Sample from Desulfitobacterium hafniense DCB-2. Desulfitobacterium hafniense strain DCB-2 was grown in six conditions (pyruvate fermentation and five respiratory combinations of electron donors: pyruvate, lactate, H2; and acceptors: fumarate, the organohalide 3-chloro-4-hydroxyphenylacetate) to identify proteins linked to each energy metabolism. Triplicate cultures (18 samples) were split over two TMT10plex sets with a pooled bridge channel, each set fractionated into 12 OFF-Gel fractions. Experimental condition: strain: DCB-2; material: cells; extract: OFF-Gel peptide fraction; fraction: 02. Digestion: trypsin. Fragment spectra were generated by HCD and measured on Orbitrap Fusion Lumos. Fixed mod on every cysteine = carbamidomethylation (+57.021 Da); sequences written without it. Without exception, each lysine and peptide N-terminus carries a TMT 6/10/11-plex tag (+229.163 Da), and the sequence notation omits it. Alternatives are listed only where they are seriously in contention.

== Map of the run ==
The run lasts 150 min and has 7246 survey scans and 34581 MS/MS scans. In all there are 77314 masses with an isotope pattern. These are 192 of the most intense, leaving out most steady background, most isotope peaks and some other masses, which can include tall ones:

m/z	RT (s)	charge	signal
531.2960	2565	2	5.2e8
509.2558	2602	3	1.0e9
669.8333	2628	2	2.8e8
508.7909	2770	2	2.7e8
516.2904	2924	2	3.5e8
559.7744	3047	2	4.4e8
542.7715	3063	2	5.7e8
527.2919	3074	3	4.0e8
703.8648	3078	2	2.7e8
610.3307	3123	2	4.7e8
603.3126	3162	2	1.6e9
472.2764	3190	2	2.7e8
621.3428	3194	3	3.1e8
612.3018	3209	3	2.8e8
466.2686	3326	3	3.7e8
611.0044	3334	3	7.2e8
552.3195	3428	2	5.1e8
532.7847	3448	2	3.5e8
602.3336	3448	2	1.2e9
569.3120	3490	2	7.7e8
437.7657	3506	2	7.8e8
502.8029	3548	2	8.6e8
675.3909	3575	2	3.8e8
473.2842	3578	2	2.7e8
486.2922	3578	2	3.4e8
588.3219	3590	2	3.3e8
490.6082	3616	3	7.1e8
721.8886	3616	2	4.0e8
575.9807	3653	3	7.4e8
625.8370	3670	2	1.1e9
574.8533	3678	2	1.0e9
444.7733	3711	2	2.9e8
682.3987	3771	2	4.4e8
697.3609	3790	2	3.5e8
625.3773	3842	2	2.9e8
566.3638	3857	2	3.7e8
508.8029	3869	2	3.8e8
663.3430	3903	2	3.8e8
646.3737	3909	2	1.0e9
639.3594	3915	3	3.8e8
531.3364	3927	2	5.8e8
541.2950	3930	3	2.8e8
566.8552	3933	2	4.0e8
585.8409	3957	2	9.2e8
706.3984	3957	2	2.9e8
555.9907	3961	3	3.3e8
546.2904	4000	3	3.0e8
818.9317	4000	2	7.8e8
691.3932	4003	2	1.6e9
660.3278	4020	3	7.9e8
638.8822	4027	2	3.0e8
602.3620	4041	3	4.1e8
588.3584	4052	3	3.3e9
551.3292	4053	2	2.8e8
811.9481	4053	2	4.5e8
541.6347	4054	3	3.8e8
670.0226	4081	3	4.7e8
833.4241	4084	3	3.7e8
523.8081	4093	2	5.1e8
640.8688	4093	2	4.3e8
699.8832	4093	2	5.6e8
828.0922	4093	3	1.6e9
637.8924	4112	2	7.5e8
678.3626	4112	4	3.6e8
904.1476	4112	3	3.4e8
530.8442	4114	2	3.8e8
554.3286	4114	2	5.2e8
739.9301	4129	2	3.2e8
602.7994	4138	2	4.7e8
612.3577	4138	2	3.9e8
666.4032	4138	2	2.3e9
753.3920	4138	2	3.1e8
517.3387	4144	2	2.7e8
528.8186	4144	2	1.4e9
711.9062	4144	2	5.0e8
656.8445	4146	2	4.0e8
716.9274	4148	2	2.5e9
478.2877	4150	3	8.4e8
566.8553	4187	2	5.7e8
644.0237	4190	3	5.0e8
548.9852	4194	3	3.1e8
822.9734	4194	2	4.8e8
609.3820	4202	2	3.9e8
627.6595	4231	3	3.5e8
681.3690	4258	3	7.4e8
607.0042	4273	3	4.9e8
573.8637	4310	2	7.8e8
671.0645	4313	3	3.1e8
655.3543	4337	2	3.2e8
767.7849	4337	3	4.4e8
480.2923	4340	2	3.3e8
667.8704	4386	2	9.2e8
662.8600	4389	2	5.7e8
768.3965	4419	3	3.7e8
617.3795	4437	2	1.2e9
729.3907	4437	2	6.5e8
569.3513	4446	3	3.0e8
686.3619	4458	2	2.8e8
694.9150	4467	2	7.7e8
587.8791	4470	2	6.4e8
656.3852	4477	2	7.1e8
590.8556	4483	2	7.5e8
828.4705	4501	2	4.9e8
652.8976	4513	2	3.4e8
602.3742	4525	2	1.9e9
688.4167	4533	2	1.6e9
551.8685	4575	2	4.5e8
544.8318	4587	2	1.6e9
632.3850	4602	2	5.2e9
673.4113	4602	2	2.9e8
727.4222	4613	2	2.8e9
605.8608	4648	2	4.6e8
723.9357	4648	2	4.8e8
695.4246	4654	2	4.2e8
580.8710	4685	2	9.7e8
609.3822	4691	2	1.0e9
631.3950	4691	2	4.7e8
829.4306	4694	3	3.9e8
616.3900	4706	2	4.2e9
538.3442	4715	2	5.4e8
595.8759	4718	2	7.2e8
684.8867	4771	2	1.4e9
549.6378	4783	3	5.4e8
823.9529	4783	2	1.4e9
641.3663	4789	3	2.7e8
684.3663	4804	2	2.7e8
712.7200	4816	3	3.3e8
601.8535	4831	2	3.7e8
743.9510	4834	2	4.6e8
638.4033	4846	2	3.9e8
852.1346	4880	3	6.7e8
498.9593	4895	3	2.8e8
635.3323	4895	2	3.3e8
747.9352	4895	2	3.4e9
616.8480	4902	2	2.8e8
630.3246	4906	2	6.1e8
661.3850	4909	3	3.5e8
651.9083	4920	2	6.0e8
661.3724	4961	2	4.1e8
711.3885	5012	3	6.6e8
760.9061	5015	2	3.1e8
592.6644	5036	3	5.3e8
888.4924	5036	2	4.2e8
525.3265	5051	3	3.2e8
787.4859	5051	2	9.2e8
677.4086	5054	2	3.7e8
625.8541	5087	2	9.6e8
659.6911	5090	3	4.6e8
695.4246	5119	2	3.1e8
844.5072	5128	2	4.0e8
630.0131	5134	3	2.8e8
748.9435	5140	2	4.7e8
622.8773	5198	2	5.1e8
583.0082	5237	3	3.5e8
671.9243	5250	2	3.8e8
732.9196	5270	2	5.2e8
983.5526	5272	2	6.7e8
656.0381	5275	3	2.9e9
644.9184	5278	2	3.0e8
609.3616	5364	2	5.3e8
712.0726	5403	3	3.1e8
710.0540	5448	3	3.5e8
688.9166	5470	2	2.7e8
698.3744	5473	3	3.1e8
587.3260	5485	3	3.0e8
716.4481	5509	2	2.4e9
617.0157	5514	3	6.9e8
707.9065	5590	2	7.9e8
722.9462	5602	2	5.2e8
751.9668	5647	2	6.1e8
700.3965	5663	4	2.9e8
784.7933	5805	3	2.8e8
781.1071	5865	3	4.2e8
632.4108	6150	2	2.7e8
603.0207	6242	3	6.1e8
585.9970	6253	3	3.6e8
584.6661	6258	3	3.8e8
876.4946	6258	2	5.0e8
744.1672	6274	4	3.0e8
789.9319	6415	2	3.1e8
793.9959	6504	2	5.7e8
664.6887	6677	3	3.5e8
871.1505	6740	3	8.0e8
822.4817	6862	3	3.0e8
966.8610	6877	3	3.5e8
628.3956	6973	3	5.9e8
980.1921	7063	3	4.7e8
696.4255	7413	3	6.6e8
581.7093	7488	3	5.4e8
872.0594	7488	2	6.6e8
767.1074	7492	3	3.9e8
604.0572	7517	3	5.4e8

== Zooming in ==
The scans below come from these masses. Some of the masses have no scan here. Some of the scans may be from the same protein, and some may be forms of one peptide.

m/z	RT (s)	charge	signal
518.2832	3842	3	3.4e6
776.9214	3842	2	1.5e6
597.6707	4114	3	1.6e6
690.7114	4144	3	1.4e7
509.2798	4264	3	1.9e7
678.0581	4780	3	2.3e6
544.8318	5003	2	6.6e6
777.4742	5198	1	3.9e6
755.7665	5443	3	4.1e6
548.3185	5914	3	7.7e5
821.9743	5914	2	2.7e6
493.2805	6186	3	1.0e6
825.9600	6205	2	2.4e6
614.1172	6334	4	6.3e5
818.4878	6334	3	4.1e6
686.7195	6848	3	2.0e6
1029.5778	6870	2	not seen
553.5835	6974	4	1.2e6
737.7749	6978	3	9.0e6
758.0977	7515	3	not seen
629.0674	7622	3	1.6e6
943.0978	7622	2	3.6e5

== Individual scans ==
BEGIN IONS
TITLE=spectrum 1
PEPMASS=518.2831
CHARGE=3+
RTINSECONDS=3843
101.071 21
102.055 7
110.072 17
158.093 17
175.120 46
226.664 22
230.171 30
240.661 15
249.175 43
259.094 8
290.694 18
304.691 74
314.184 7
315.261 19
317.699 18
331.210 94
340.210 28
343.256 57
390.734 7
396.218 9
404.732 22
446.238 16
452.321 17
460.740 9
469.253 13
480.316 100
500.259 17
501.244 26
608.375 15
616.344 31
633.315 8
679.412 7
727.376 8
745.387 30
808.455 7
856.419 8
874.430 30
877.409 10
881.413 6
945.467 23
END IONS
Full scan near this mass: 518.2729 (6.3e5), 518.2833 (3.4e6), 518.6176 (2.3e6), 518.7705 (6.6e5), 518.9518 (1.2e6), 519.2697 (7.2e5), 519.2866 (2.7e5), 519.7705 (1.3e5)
Assignments: 175.120 (y1 +R); 331.210 (y3 +GV); 446.238 (y4 +D); 616.344 (y6 +VA); 745.387 (y7 +E); 874.430 (y8 +E); 945.467 (y9 +A); 343.256 (b1 +I); 480.316 (b2 +H); 240.661 (b2++); 608.375 (b3 +Q); 304.691 (b3++); 679.412 (b4 +A); 340.210 (b4++); 808.455 (b5 +E); 404.732 (b5++); 469.253 (b6++ +E); 158.093 (y1-NH3); 314.184 (y3-NH3); 727.376 (y7-H2O); 856.419 (y8-H2O); 396.218 (b5-NH3++); 460.740 (b6-NH3++); 315.261 (a1); 452.321 (a2); 259.094 (EE internal); 101.071 (immonium Q); 102.055 (immonium E); 110.072 (immonium H); 230.171 (intact tag)
Suggested sequence: IHQAEEVADGVR - 0.99

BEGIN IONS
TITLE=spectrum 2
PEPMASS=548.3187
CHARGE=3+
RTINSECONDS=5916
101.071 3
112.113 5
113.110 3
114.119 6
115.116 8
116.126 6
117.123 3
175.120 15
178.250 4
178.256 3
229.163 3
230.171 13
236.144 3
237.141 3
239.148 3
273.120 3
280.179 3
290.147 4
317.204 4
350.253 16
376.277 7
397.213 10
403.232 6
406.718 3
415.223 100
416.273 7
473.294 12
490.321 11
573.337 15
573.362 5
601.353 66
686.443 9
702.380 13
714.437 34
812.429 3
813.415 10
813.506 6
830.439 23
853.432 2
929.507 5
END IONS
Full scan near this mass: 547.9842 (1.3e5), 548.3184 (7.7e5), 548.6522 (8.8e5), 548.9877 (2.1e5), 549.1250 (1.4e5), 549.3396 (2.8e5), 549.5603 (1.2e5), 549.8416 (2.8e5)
Assignments: 175.120 (y1 +R); 290.147 (y2 +D); 403.232 (y3 +L); 573.337 (y5 +GL); 702.380 (y6 +E); 830.439 (y7 +Q); 929.507 (y8 +V); 317.204 (b1 +S); 416.273 (b2 +V); 473.294 (b3 +G); 601.353 (b4 +Q); 714.437 (b5 +L); 813.506 (b6 +V); 273.120 (y2-NH3); 812.429 (y7-H2O); 813.415 (y7-NH3); 406.718 (y7-H2O++); 573.362 (a4); 686.443 (a5); 101.071 (immonium Q); 230.171 (intact tag)
Suggested sequence: SVGQLVQEGLLDR - 0.99

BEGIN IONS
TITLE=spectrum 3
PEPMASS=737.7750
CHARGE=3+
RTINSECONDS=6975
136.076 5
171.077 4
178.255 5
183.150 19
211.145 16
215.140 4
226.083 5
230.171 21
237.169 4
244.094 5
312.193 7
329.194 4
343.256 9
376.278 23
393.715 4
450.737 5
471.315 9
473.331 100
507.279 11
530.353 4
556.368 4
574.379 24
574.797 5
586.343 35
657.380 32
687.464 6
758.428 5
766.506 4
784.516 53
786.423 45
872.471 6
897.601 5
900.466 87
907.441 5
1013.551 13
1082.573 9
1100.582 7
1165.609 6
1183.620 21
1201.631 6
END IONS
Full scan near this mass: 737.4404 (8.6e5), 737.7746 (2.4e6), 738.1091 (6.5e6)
Assignments: 376.278 (y1 +K); 473.331 (y2 +P); 237.169 (y2++); 574.379 (y3 +T); 687.464 (y4 +L); 784.516 (y5 +P); 897.601 (y6 +L); 556.368 (y8++ +TL); 343.256 (b1 +I); 471.315 (b2 +Q); 586.343 (b3 +D); 657.380 (b4 +A); 786.423 (b5 +E); 900.466 (b6 +N); 1013.551 (b7 +L); 1100.582 (b8 +S); 1201.631 (b9 +T); 766.506 (y5-H2O); 1082.573 (b8-H2O); 1183.620 (b9-H2O); 758.428 (a5); 872.471 (a6); 183.150 (LP-CO internal); 211.145 (LP internal); 215.140 (TL internal); 244.094 (QD internal); 312.193 (PLT internal); 230.171 (intact tag)
Suggested sequence: IQDAENLSTLLPLTPK - 0.99

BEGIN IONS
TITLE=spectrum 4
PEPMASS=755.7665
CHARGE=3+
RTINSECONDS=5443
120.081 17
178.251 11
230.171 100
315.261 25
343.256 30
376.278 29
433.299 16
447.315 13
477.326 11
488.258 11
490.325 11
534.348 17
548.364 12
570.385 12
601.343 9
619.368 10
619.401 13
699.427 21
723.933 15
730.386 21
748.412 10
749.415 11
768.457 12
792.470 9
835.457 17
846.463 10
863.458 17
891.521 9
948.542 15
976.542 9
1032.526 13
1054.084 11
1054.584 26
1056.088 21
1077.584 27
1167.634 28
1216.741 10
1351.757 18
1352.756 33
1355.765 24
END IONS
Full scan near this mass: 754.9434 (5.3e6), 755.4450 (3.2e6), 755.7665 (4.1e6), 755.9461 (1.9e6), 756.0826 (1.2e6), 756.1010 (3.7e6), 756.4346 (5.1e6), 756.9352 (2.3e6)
Assignments: 376.278 (y1 +K); 477.326 (y2 +T); 792.470 (y5 +SEV); 1216.741 (y9); 768.457 (y11++ +YR); 488.258 (b2 +EE); 601.343 (b3 +L); 730.386 (b4 +E); 1032.526 (b6-NH3); 230.171 (intact tag)
Suggested sequence: EELEYRPLTLSEVTK - 0.99

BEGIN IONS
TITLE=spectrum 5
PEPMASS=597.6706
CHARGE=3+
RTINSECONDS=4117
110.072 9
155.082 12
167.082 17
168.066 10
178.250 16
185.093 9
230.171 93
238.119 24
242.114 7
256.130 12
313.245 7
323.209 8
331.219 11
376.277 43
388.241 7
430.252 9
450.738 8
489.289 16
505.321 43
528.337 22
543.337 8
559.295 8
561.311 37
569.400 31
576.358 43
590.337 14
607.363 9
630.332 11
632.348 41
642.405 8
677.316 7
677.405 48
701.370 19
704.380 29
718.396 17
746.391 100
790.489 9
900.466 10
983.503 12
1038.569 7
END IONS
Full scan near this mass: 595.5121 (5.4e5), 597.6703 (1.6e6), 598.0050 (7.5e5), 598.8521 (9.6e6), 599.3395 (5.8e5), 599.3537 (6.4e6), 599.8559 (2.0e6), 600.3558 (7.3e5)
Assignments: 376.277 (y1 +K); 505.321 (y2 +E); 576.358 (y3 +A); 677.405 (y4 +T); 790.489 (y5 +L); 331.219 (b1 +T); 561.311 (b3 +TE); 632.348 (b4 +A); 746.391 (b5 +N); 900.466 (b7 +PG); 983.503 (b8-H2O); 718.396 (a5); 155.082 (PG internal); 238.119 (PGT-H2O internal); 256.130 (PGT internal); 230.171 (intact tag)
Suggested sequence: TTEANPGTLTAEK - 0.99

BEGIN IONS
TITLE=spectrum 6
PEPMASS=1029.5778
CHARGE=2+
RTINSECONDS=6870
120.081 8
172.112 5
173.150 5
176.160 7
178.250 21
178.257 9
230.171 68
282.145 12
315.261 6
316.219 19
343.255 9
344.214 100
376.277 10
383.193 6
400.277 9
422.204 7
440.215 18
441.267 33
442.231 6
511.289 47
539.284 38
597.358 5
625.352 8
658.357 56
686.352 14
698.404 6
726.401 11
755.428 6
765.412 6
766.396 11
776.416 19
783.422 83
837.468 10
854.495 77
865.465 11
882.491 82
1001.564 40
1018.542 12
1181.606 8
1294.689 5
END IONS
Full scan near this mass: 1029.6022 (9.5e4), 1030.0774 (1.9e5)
Assignments: 376.277 (y1 +K); 343.255 (b1 +L); 400.277 (b2 +G); 776.416 (b5 +FND); 1018.542 (b7 +LE); 1181.606 (b8 +Y); 1294.689 (b9 +I); 315.261 (a1); 120.081 (immonium F); 230.171 (intact tag)
Suggested sequence: LGFNDLEYIQM(ox)IK - 0.90

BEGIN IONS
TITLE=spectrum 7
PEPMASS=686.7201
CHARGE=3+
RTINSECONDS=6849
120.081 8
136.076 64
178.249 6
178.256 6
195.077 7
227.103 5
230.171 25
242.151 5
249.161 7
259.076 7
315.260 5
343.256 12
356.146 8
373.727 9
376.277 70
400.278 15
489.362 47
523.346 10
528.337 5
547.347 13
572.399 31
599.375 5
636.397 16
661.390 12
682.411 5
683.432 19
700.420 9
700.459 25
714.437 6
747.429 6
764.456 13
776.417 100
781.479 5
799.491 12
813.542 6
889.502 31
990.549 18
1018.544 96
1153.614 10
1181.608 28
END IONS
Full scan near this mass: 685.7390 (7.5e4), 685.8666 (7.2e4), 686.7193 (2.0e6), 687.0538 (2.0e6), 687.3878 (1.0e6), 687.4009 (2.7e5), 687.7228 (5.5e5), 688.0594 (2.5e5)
The same neutral mass as scan 6, at another charge and at about the same time. Recurring here: that scan's b1, b2, b5, b7, b8 and y1.
Assignments: 376.277 (y1 +K); 489.362 (y2 +I); 636.397 (y3 +M(ox)); 764.456 (y4 +Q); 343.256 (b1 +L); 400.278 (b2 +G); 547.347 (b3 +F); 661.390 (b4 +N); 776.417 (b5 +D); 889.502 (b6 +L); 1018.544 (b7 +E); 1181.608 (b8 +Y); 572.399 (y3-CH4SO); 700.459 (y4-CH4SO); 747.429 (y4-NH3); 813.542 (y5-CH4SO); 315.260 (a1); 990.549 (a7); 1153.614 (a8); 242.151 (IQ internal); 120.081 (immonium F); 136.076 (immonium Y); 230.171 (intact tag)
Suggested sequence: LGFNDLEYIQM(ox)IK - 0.99
Apparently also in the isolation window: GGALATVPEEAAQLFK [z=3] - 523.346 (y2); 528.337 (b4); 599.375 (b5); 700.420 (b6); 799.491 (b7)

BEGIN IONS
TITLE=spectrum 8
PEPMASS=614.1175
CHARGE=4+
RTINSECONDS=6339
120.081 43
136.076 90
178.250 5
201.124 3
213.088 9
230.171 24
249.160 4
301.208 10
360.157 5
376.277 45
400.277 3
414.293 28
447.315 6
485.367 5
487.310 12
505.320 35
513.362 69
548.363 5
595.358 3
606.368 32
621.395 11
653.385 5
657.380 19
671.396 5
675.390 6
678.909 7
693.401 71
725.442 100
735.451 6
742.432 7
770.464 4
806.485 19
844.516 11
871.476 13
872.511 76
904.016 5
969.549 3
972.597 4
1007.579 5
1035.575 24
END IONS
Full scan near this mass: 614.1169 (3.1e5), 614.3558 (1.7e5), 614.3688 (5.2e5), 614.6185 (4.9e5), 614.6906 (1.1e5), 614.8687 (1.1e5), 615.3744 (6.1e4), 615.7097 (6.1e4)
Assignments: 376.277 (y1 +K); 447.315 (y2 +A); 548.363 (y3 +T); 972.597 (y7); 621.395 (y9++ +LR); 678.909 (y10++ +D); 735.451 (y11++ +I); 400.277 (b2 +GL); 487.310 (b3 +S); 671.396 (b5 +PS); 742.432 (b6 +A); 871.476 (b7 +E); 904.016 (b15++); 653.385 (b5-H2O); 230.171 (intact tag)
Suggested sequence: GLSPSAELIDLRPIDVTAK - 0.99

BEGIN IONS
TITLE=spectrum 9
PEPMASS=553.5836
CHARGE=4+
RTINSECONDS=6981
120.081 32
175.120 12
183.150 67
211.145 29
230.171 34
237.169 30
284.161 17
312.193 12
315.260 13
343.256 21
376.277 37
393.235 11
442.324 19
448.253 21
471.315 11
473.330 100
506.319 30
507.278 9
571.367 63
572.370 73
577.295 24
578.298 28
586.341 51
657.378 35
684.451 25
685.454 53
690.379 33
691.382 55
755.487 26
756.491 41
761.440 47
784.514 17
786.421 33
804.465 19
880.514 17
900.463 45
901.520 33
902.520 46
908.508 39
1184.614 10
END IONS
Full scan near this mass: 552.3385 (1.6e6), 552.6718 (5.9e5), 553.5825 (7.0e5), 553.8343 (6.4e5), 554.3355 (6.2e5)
Same neutral mass as scan 3, in a different charge state and at about the same time. The peaks in common include scan 3's b3, b4, b5, b6, y1, y2, y2++ and y5.
Assignments: 376.277 (y1 +K); 473.330 (y2 +P); 237.169 (y2++); 784.514 (y5 +PLT); 343.256 (b1 +I); 471.315 (b2 +Q); 586.341 (b3 +D); 657.378 (b4 +A); 786.421 (b5 +E); 900.463 (b6 +N); 1184.614 (b9-NH3); 315.260 (a1); 312.193 (PLT internal); 230.171 (intact tag)
Suggested sequence: IQDAENLSTLLPLTPK - 0.99
Apparently also in the isolation window: LVEIAPILEATTR [z=3] - 175.120 (y1); 442.324 (b2); 448.253 (y4); 571.367 (b3); 577.295 (y5); 684.451 (b4); 690.379 (y6); 755.487 (b5)

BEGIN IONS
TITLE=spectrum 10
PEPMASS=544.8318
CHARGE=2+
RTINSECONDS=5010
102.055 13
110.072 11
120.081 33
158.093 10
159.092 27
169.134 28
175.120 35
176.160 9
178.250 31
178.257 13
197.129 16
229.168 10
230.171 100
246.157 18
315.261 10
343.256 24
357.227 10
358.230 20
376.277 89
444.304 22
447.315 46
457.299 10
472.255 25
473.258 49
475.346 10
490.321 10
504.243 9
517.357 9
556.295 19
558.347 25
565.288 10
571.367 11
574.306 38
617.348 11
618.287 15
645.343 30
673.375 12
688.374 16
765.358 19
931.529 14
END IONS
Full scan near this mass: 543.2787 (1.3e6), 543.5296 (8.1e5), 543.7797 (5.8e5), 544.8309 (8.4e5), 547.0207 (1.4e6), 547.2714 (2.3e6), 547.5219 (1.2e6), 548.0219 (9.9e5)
Assignments: 175.120 (y1 +R); 688.374 (b4); 158.093 (y1-NH3); 102.055 (immonium E); 230.171 (intact tag)
Suggested sequence: SELELLR - 0.90

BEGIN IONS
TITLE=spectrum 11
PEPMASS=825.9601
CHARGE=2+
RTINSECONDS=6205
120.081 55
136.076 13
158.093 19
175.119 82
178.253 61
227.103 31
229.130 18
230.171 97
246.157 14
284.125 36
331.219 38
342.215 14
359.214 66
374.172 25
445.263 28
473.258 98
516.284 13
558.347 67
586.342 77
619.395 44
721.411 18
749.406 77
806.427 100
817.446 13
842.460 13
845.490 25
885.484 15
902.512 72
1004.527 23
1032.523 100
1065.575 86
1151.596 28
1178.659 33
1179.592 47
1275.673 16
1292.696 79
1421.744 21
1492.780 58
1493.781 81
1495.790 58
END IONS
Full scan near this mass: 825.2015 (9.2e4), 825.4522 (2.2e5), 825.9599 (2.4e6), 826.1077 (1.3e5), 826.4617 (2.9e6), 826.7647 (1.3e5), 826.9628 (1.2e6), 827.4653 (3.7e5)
Assignments: 175.119 (y1 +R); 246.157 (y2 +A); 619.395 (y5 +FLL); 845.490 (y7 +PE); 902.512 (y8 +G); 1065.575 (y9 +Y); 1178.659 (y10 +I); 359.214 (b1 +E); 473.258 (b2 +N); 586.342 (b3 +I); 749.406 (b4 +Y); 806.427 (b5 +G); 1032.523 (b7 +PE); 1179.592 (b8 +F); 158.093 (y1-NH3); 229.130 (y2-NH3); 342.215 (y3-NH3); 1275.673 (y11-NH3); 331.219 (a1); 445.263 (a2); 558.347 (a3); 721.411 (a4); 1004.527 (a7); 1151.596 (a8); 817.446 (precursor-NH3++); 227.103 (PE internal); 284.125 (GPE internal); 374.172 (PEF internal); 120.081 (immonium F); 136.076 (immonium Y); 230.171 (intact tag)
Suggested sequence: ENIYGPEFLLAR - 0.99

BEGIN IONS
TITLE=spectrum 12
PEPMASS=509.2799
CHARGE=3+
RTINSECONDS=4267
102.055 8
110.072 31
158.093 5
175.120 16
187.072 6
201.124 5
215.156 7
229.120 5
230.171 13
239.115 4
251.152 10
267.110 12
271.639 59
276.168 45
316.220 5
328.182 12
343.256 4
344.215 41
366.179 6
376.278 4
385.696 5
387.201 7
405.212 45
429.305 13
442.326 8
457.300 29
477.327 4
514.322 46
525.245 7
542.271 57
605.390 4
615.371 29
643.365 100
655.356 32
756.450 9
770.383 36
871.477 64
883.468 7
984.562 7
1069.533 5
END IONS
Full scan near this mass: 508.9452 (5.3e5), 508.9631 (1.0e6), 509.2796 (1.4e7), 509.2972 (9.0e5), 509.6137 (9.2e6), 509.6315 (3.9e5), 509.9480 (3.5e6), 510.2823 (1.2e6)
Assignments: 175.120 (y1 +R); 276.168 (y2 +T); 405.212 (y3 +E); 542.271 (y4 +H); 271.639 (y4++); 655.356 (y5 +L); 328.182 (y5++); 770.383 (y6 +D); 385.696 (y6++); 883.468 (y7 +I); 1069.533 (y9 +GE); 344.215 (b1 +N); 457.300 (b2 +I); 514.322 (b3 +G); 643.365 (b4 +E); 756.450 (b5 +I); 871.477 (b6 +D); 984.562 (b7 +L); 158.093 (y1-NH3); 387.201 (y3-H2O); 525.245 (y4-NH3); 316.220 (a1); 429.305 (a2); 615.371 (a4); 187.072 (GE internal); 201.124 (ID-CO internal); 229.120 (ID internal); 239.115 (HE-CO internal); 251.152 (LH internal); 267.110 (HE internal); 366.179 (DLH internal); 102.055 (immonium E); 110.072 (immonium H); 230.171 (intact tag)
Suggested sequence: NIGEIDLHETR - 0.99

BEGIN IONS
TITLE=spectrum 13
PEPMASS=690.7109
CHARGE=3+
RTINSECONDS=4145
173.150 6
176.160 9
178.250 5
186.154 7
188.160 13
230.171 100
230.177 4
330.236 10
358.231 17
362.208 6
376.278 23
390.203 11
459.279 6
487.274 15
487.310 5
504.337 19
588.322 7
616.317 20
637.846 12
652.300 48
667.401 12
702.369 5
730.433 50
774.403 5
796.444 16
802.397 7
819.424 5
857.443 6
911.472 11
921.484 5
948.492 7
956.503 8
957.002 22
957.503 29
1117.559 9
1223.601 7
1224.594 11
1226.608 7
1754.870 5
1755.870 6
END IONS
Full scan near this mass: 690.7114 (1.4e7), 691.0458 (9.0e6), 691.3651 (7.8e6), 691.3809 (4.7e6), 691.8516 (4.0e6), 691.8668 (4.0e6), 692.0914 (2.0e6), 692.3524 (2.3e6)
Assignments: 376.278 (y1 +K); 504.337 (y2 +Q); 667.401 (y3 +Y); 796.444 (y4 +E); 911.472 (y5 +D); 358.231 (b1 +Q); 487.274 (b2 +E); 616.317 (b3 +E); 802.397 (b4 +W); 637.846 (b6++ +KD); 702.369 (b7++ +E); 487.310 (y2-NH3); 330.236 (a1); 459.279 (a2); 588.322 (a3); 774.403 (a4); 230.171 (intact tag)
Suggested sequence: QEEWKDEYQK - 0.99

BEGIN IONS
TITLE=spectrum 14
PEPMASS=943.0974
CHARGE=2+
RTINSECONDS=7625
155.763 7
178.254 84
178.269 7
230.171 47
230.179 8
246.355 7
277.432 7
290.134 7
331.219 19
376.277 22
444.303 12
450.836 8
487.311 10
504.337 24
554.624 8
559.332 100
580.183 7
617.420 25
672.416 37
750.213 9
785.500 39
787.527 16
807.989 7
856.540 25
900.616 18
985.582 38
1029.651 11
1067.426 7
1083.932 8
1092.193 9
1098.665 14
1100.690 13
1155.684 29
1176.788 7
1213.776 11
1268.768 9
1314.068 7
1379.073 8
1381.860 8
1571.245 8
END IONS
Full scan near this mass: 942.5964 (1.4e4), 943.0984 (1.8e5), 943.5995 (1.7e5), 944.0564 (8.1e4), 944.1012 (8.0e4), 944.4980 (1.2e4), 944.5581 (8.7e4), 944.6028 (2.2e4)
Assignments: 376.277 (y1 +K); 504.337 (y2 +Q); 617.420 (y3 +L); 787.527 (y5 +GI); 900.616 (y6 +L); 1029.651 (y7 +E); 1100.690 (y8 +A); 1213.776 (y9 +L); 331.219 (b1 +T); 444.303 (b2 +L); 559.332 (b3 +D); 672.416 (b4 +L); 785.500 (b5 +L); 856.540 (b6 +A); 985.582 (b7 +E); 1098.665 (b8 +L); 1155.684 (b9 +G); 1268.768 (b10 +I); 1381.860 (b11 +L); 487.311 (y2-NH3); 230.171 (intact tag)
Suggested sequence: TLDLLAELGILQK - 0.99

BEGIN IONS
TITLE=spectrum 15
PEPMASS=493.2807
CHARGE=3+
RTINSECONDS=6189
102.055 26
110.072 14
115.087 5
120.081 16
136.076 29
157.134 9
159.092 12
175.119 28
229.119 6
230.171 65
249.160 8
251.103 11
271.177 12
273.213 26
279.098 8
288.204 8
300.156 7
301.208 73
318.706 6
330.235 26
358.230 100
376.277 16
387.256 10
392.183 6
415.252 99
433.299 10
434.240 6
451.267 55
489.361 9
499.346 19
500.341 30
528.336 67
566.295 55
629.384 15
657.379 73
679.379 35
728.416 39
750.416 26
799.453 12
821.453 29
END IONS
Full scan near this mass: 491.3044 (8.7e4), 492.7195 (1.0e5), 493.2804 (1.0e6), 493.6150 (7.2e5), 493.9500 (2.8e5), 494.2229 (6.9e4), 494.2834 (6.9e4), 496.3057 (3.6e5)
Assignments: 175.119 (y1 +R); 288.204 (y2 +I); 451.267 (y3 +Y); 566.295 (y4 +D); 679.379 (y5 +L); 750.416 (y6 +A); 821.453 (y7 +A); 301.208 (b1 +A); 415.252 (b2 +N); 528.336 (b3 +L); 657.379 (b4 +E); 728.416 (b5 +A); 799.453 (b6 +A); 271.177 (y2-NH3); 434.240 (y3-NH3); 273.213 (a1); 387.256 (a2); 500.341 (a3); 629.384 (a4); 229.119 (LD internal); 251.103 (DY-CO internal); 279.098 (DY internal); 300.156 (ALD internal); 392.183 (LDY internal); 102.055 (immonium E); 136.076 (immonium Y); 230.171 (intact tag)
Suggested sequence: ANLEAALDYIR - 0.99

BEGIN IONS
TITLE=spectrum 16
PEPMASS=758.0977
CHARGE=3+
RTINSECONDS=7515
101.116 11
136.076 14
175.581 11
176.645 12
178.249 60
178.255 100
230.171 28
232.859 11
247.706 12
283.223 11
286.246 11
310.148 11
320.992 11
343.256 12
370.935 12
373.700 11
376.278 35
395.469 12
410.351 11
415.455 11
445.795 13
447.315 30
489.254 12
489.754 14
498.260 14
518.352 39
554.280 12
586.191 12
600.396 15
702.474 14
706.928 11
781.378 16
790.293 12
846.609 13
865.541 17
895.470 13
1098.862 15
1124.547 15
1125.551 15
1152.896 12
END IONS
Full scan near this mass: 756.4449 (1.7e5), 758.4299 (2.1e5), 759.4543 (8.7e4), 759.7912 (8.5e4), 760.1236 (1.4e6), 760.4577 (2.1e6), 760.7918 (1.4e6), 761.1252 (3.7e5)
Assignments: 376.278 (y1 +K); 447.315 (y2 +A); 518.352 (y3 +A); 702.474 (y5 +AI); 865.541 (y6 +Y); 781.378 (b5); 1124.547 (b8 +LTE); 136.076 (immonium Y); 230.171 (intact tag); 1125.551 (b8 iso1)
Suggested sequence: M(ox)AAFDLTEIGLYAIAAK - 0.90

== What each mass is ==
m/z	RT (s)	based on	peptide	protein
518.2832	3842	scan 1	IHQAEEVADGVR	Heme chaperone HemW (B8FUP1)
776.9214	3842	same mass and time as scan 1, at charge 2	IHQAEEVADGVR	Heme chaperone HemW (B8FUP1)
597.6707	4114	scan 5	TTEANPGTLTAEK	Heme chaperone HemW (B8FUP1)
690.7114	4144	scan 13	QEEWKDEYQK	Ferric uptake regulator, Fur family (B8FYT2)
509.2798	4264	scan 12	NIGEIDLHETR	Lysine 2,3-aminomutase YodO family protein (B8G275)
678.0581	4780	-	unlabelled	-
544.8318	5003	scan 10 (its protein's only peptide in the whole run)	SELELLR	Antitoxin (B8FPS2) (rests on one peptide)
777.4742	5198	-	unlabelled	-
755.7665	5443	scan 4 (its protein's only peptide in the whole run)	EELEYRPLTLSEVTK	Uncharacterized protein (B8G0Z5) (rests on one peptide)
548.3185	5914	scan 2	SVGQLVQEGLLDR	Transcriptional regulator, GntR family (B8FVE3)
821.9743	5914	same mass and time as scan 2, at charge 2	SVGQLVQEGLLDR	Transcriptional regulator, GntR family (B8FVE3)
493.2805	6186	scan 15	ANLEAALDYIR	Lysine 2,3-aminomutase YodO family protein (B8G275)
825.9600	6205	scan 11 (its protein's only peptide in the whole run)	ENIYGPEFLLAR	AAA ATPase central domain protein (B8FWH2) (rests on one peptide)
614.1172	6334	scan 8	GLSPSAELIDLRPIDVTAK	Transcriptional regulator, GntR family (B8FVE3)
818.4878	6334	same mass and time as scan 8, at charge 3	GLSPSAELIDLRPIDVTAK	Transcriptional regulator, GntR family (B8FVE3)
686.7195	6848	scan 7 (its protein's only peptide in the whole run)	LGFNDLEYIQM(ox)IK	GCN5-related N-acetyltransferase (B8G1L2) (rests on one peptide)
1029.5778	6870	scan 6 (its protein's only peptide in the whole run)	LGFNDLEYIQM(ox)IK	GCN5-related N-acetyltransferase (B8G1L2) (rests on one peptide)
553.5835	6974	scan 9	IQDAENLSTLLPLTPK	Lysine 2,3-aminomutase YodO family protein (B8G275)
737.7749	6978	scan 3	IQDAENLSTLLPLTPK	Lysine 2,3-aminomutase YodO family protein (B8G275)
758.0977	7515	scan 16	M(ox)AAFDLTEIGLYAIAAK	Transcriptional regulator, GntR family (B8FVE3)
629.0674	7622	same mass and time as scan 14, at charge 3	TLDLLAELGILQK	Ferric uptake regulator, Fur family (B8FYT2)
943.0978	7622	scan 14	TLDLLAELGILQK	Ferric uptake regulator, Fur family (B8FYT2)

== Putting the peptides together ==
- Scans 1 and 5: 2 peptides of Heme chaperone HemW (Dhaf_4306, B8FUP1). These scans cover residues 90-102 and 132-143 of its 375 residues.
- Scans 2, 8 and 16: 3 peptides of Transcriptional regulator, GntR family (Dhaf_2626, B8FVE3). These scans cover residues 54-66, 97-115 and 160-176 of its 256 residues.
- Scans 3, 9, 12 and 15: 3 peptides of Lysine 2,3-aminomutase YodO family protein (Dhaf_1337, B8G275). These scans cover residues 74-89 and 182-203 of its 413 residues.
- Scans 13 and 14: 2 peptides of Ferric uptake regulator, Fur family (Dhaf_2982, B8FYT2). These scans cover residues 5-14 and 69-81 of its 154 residues.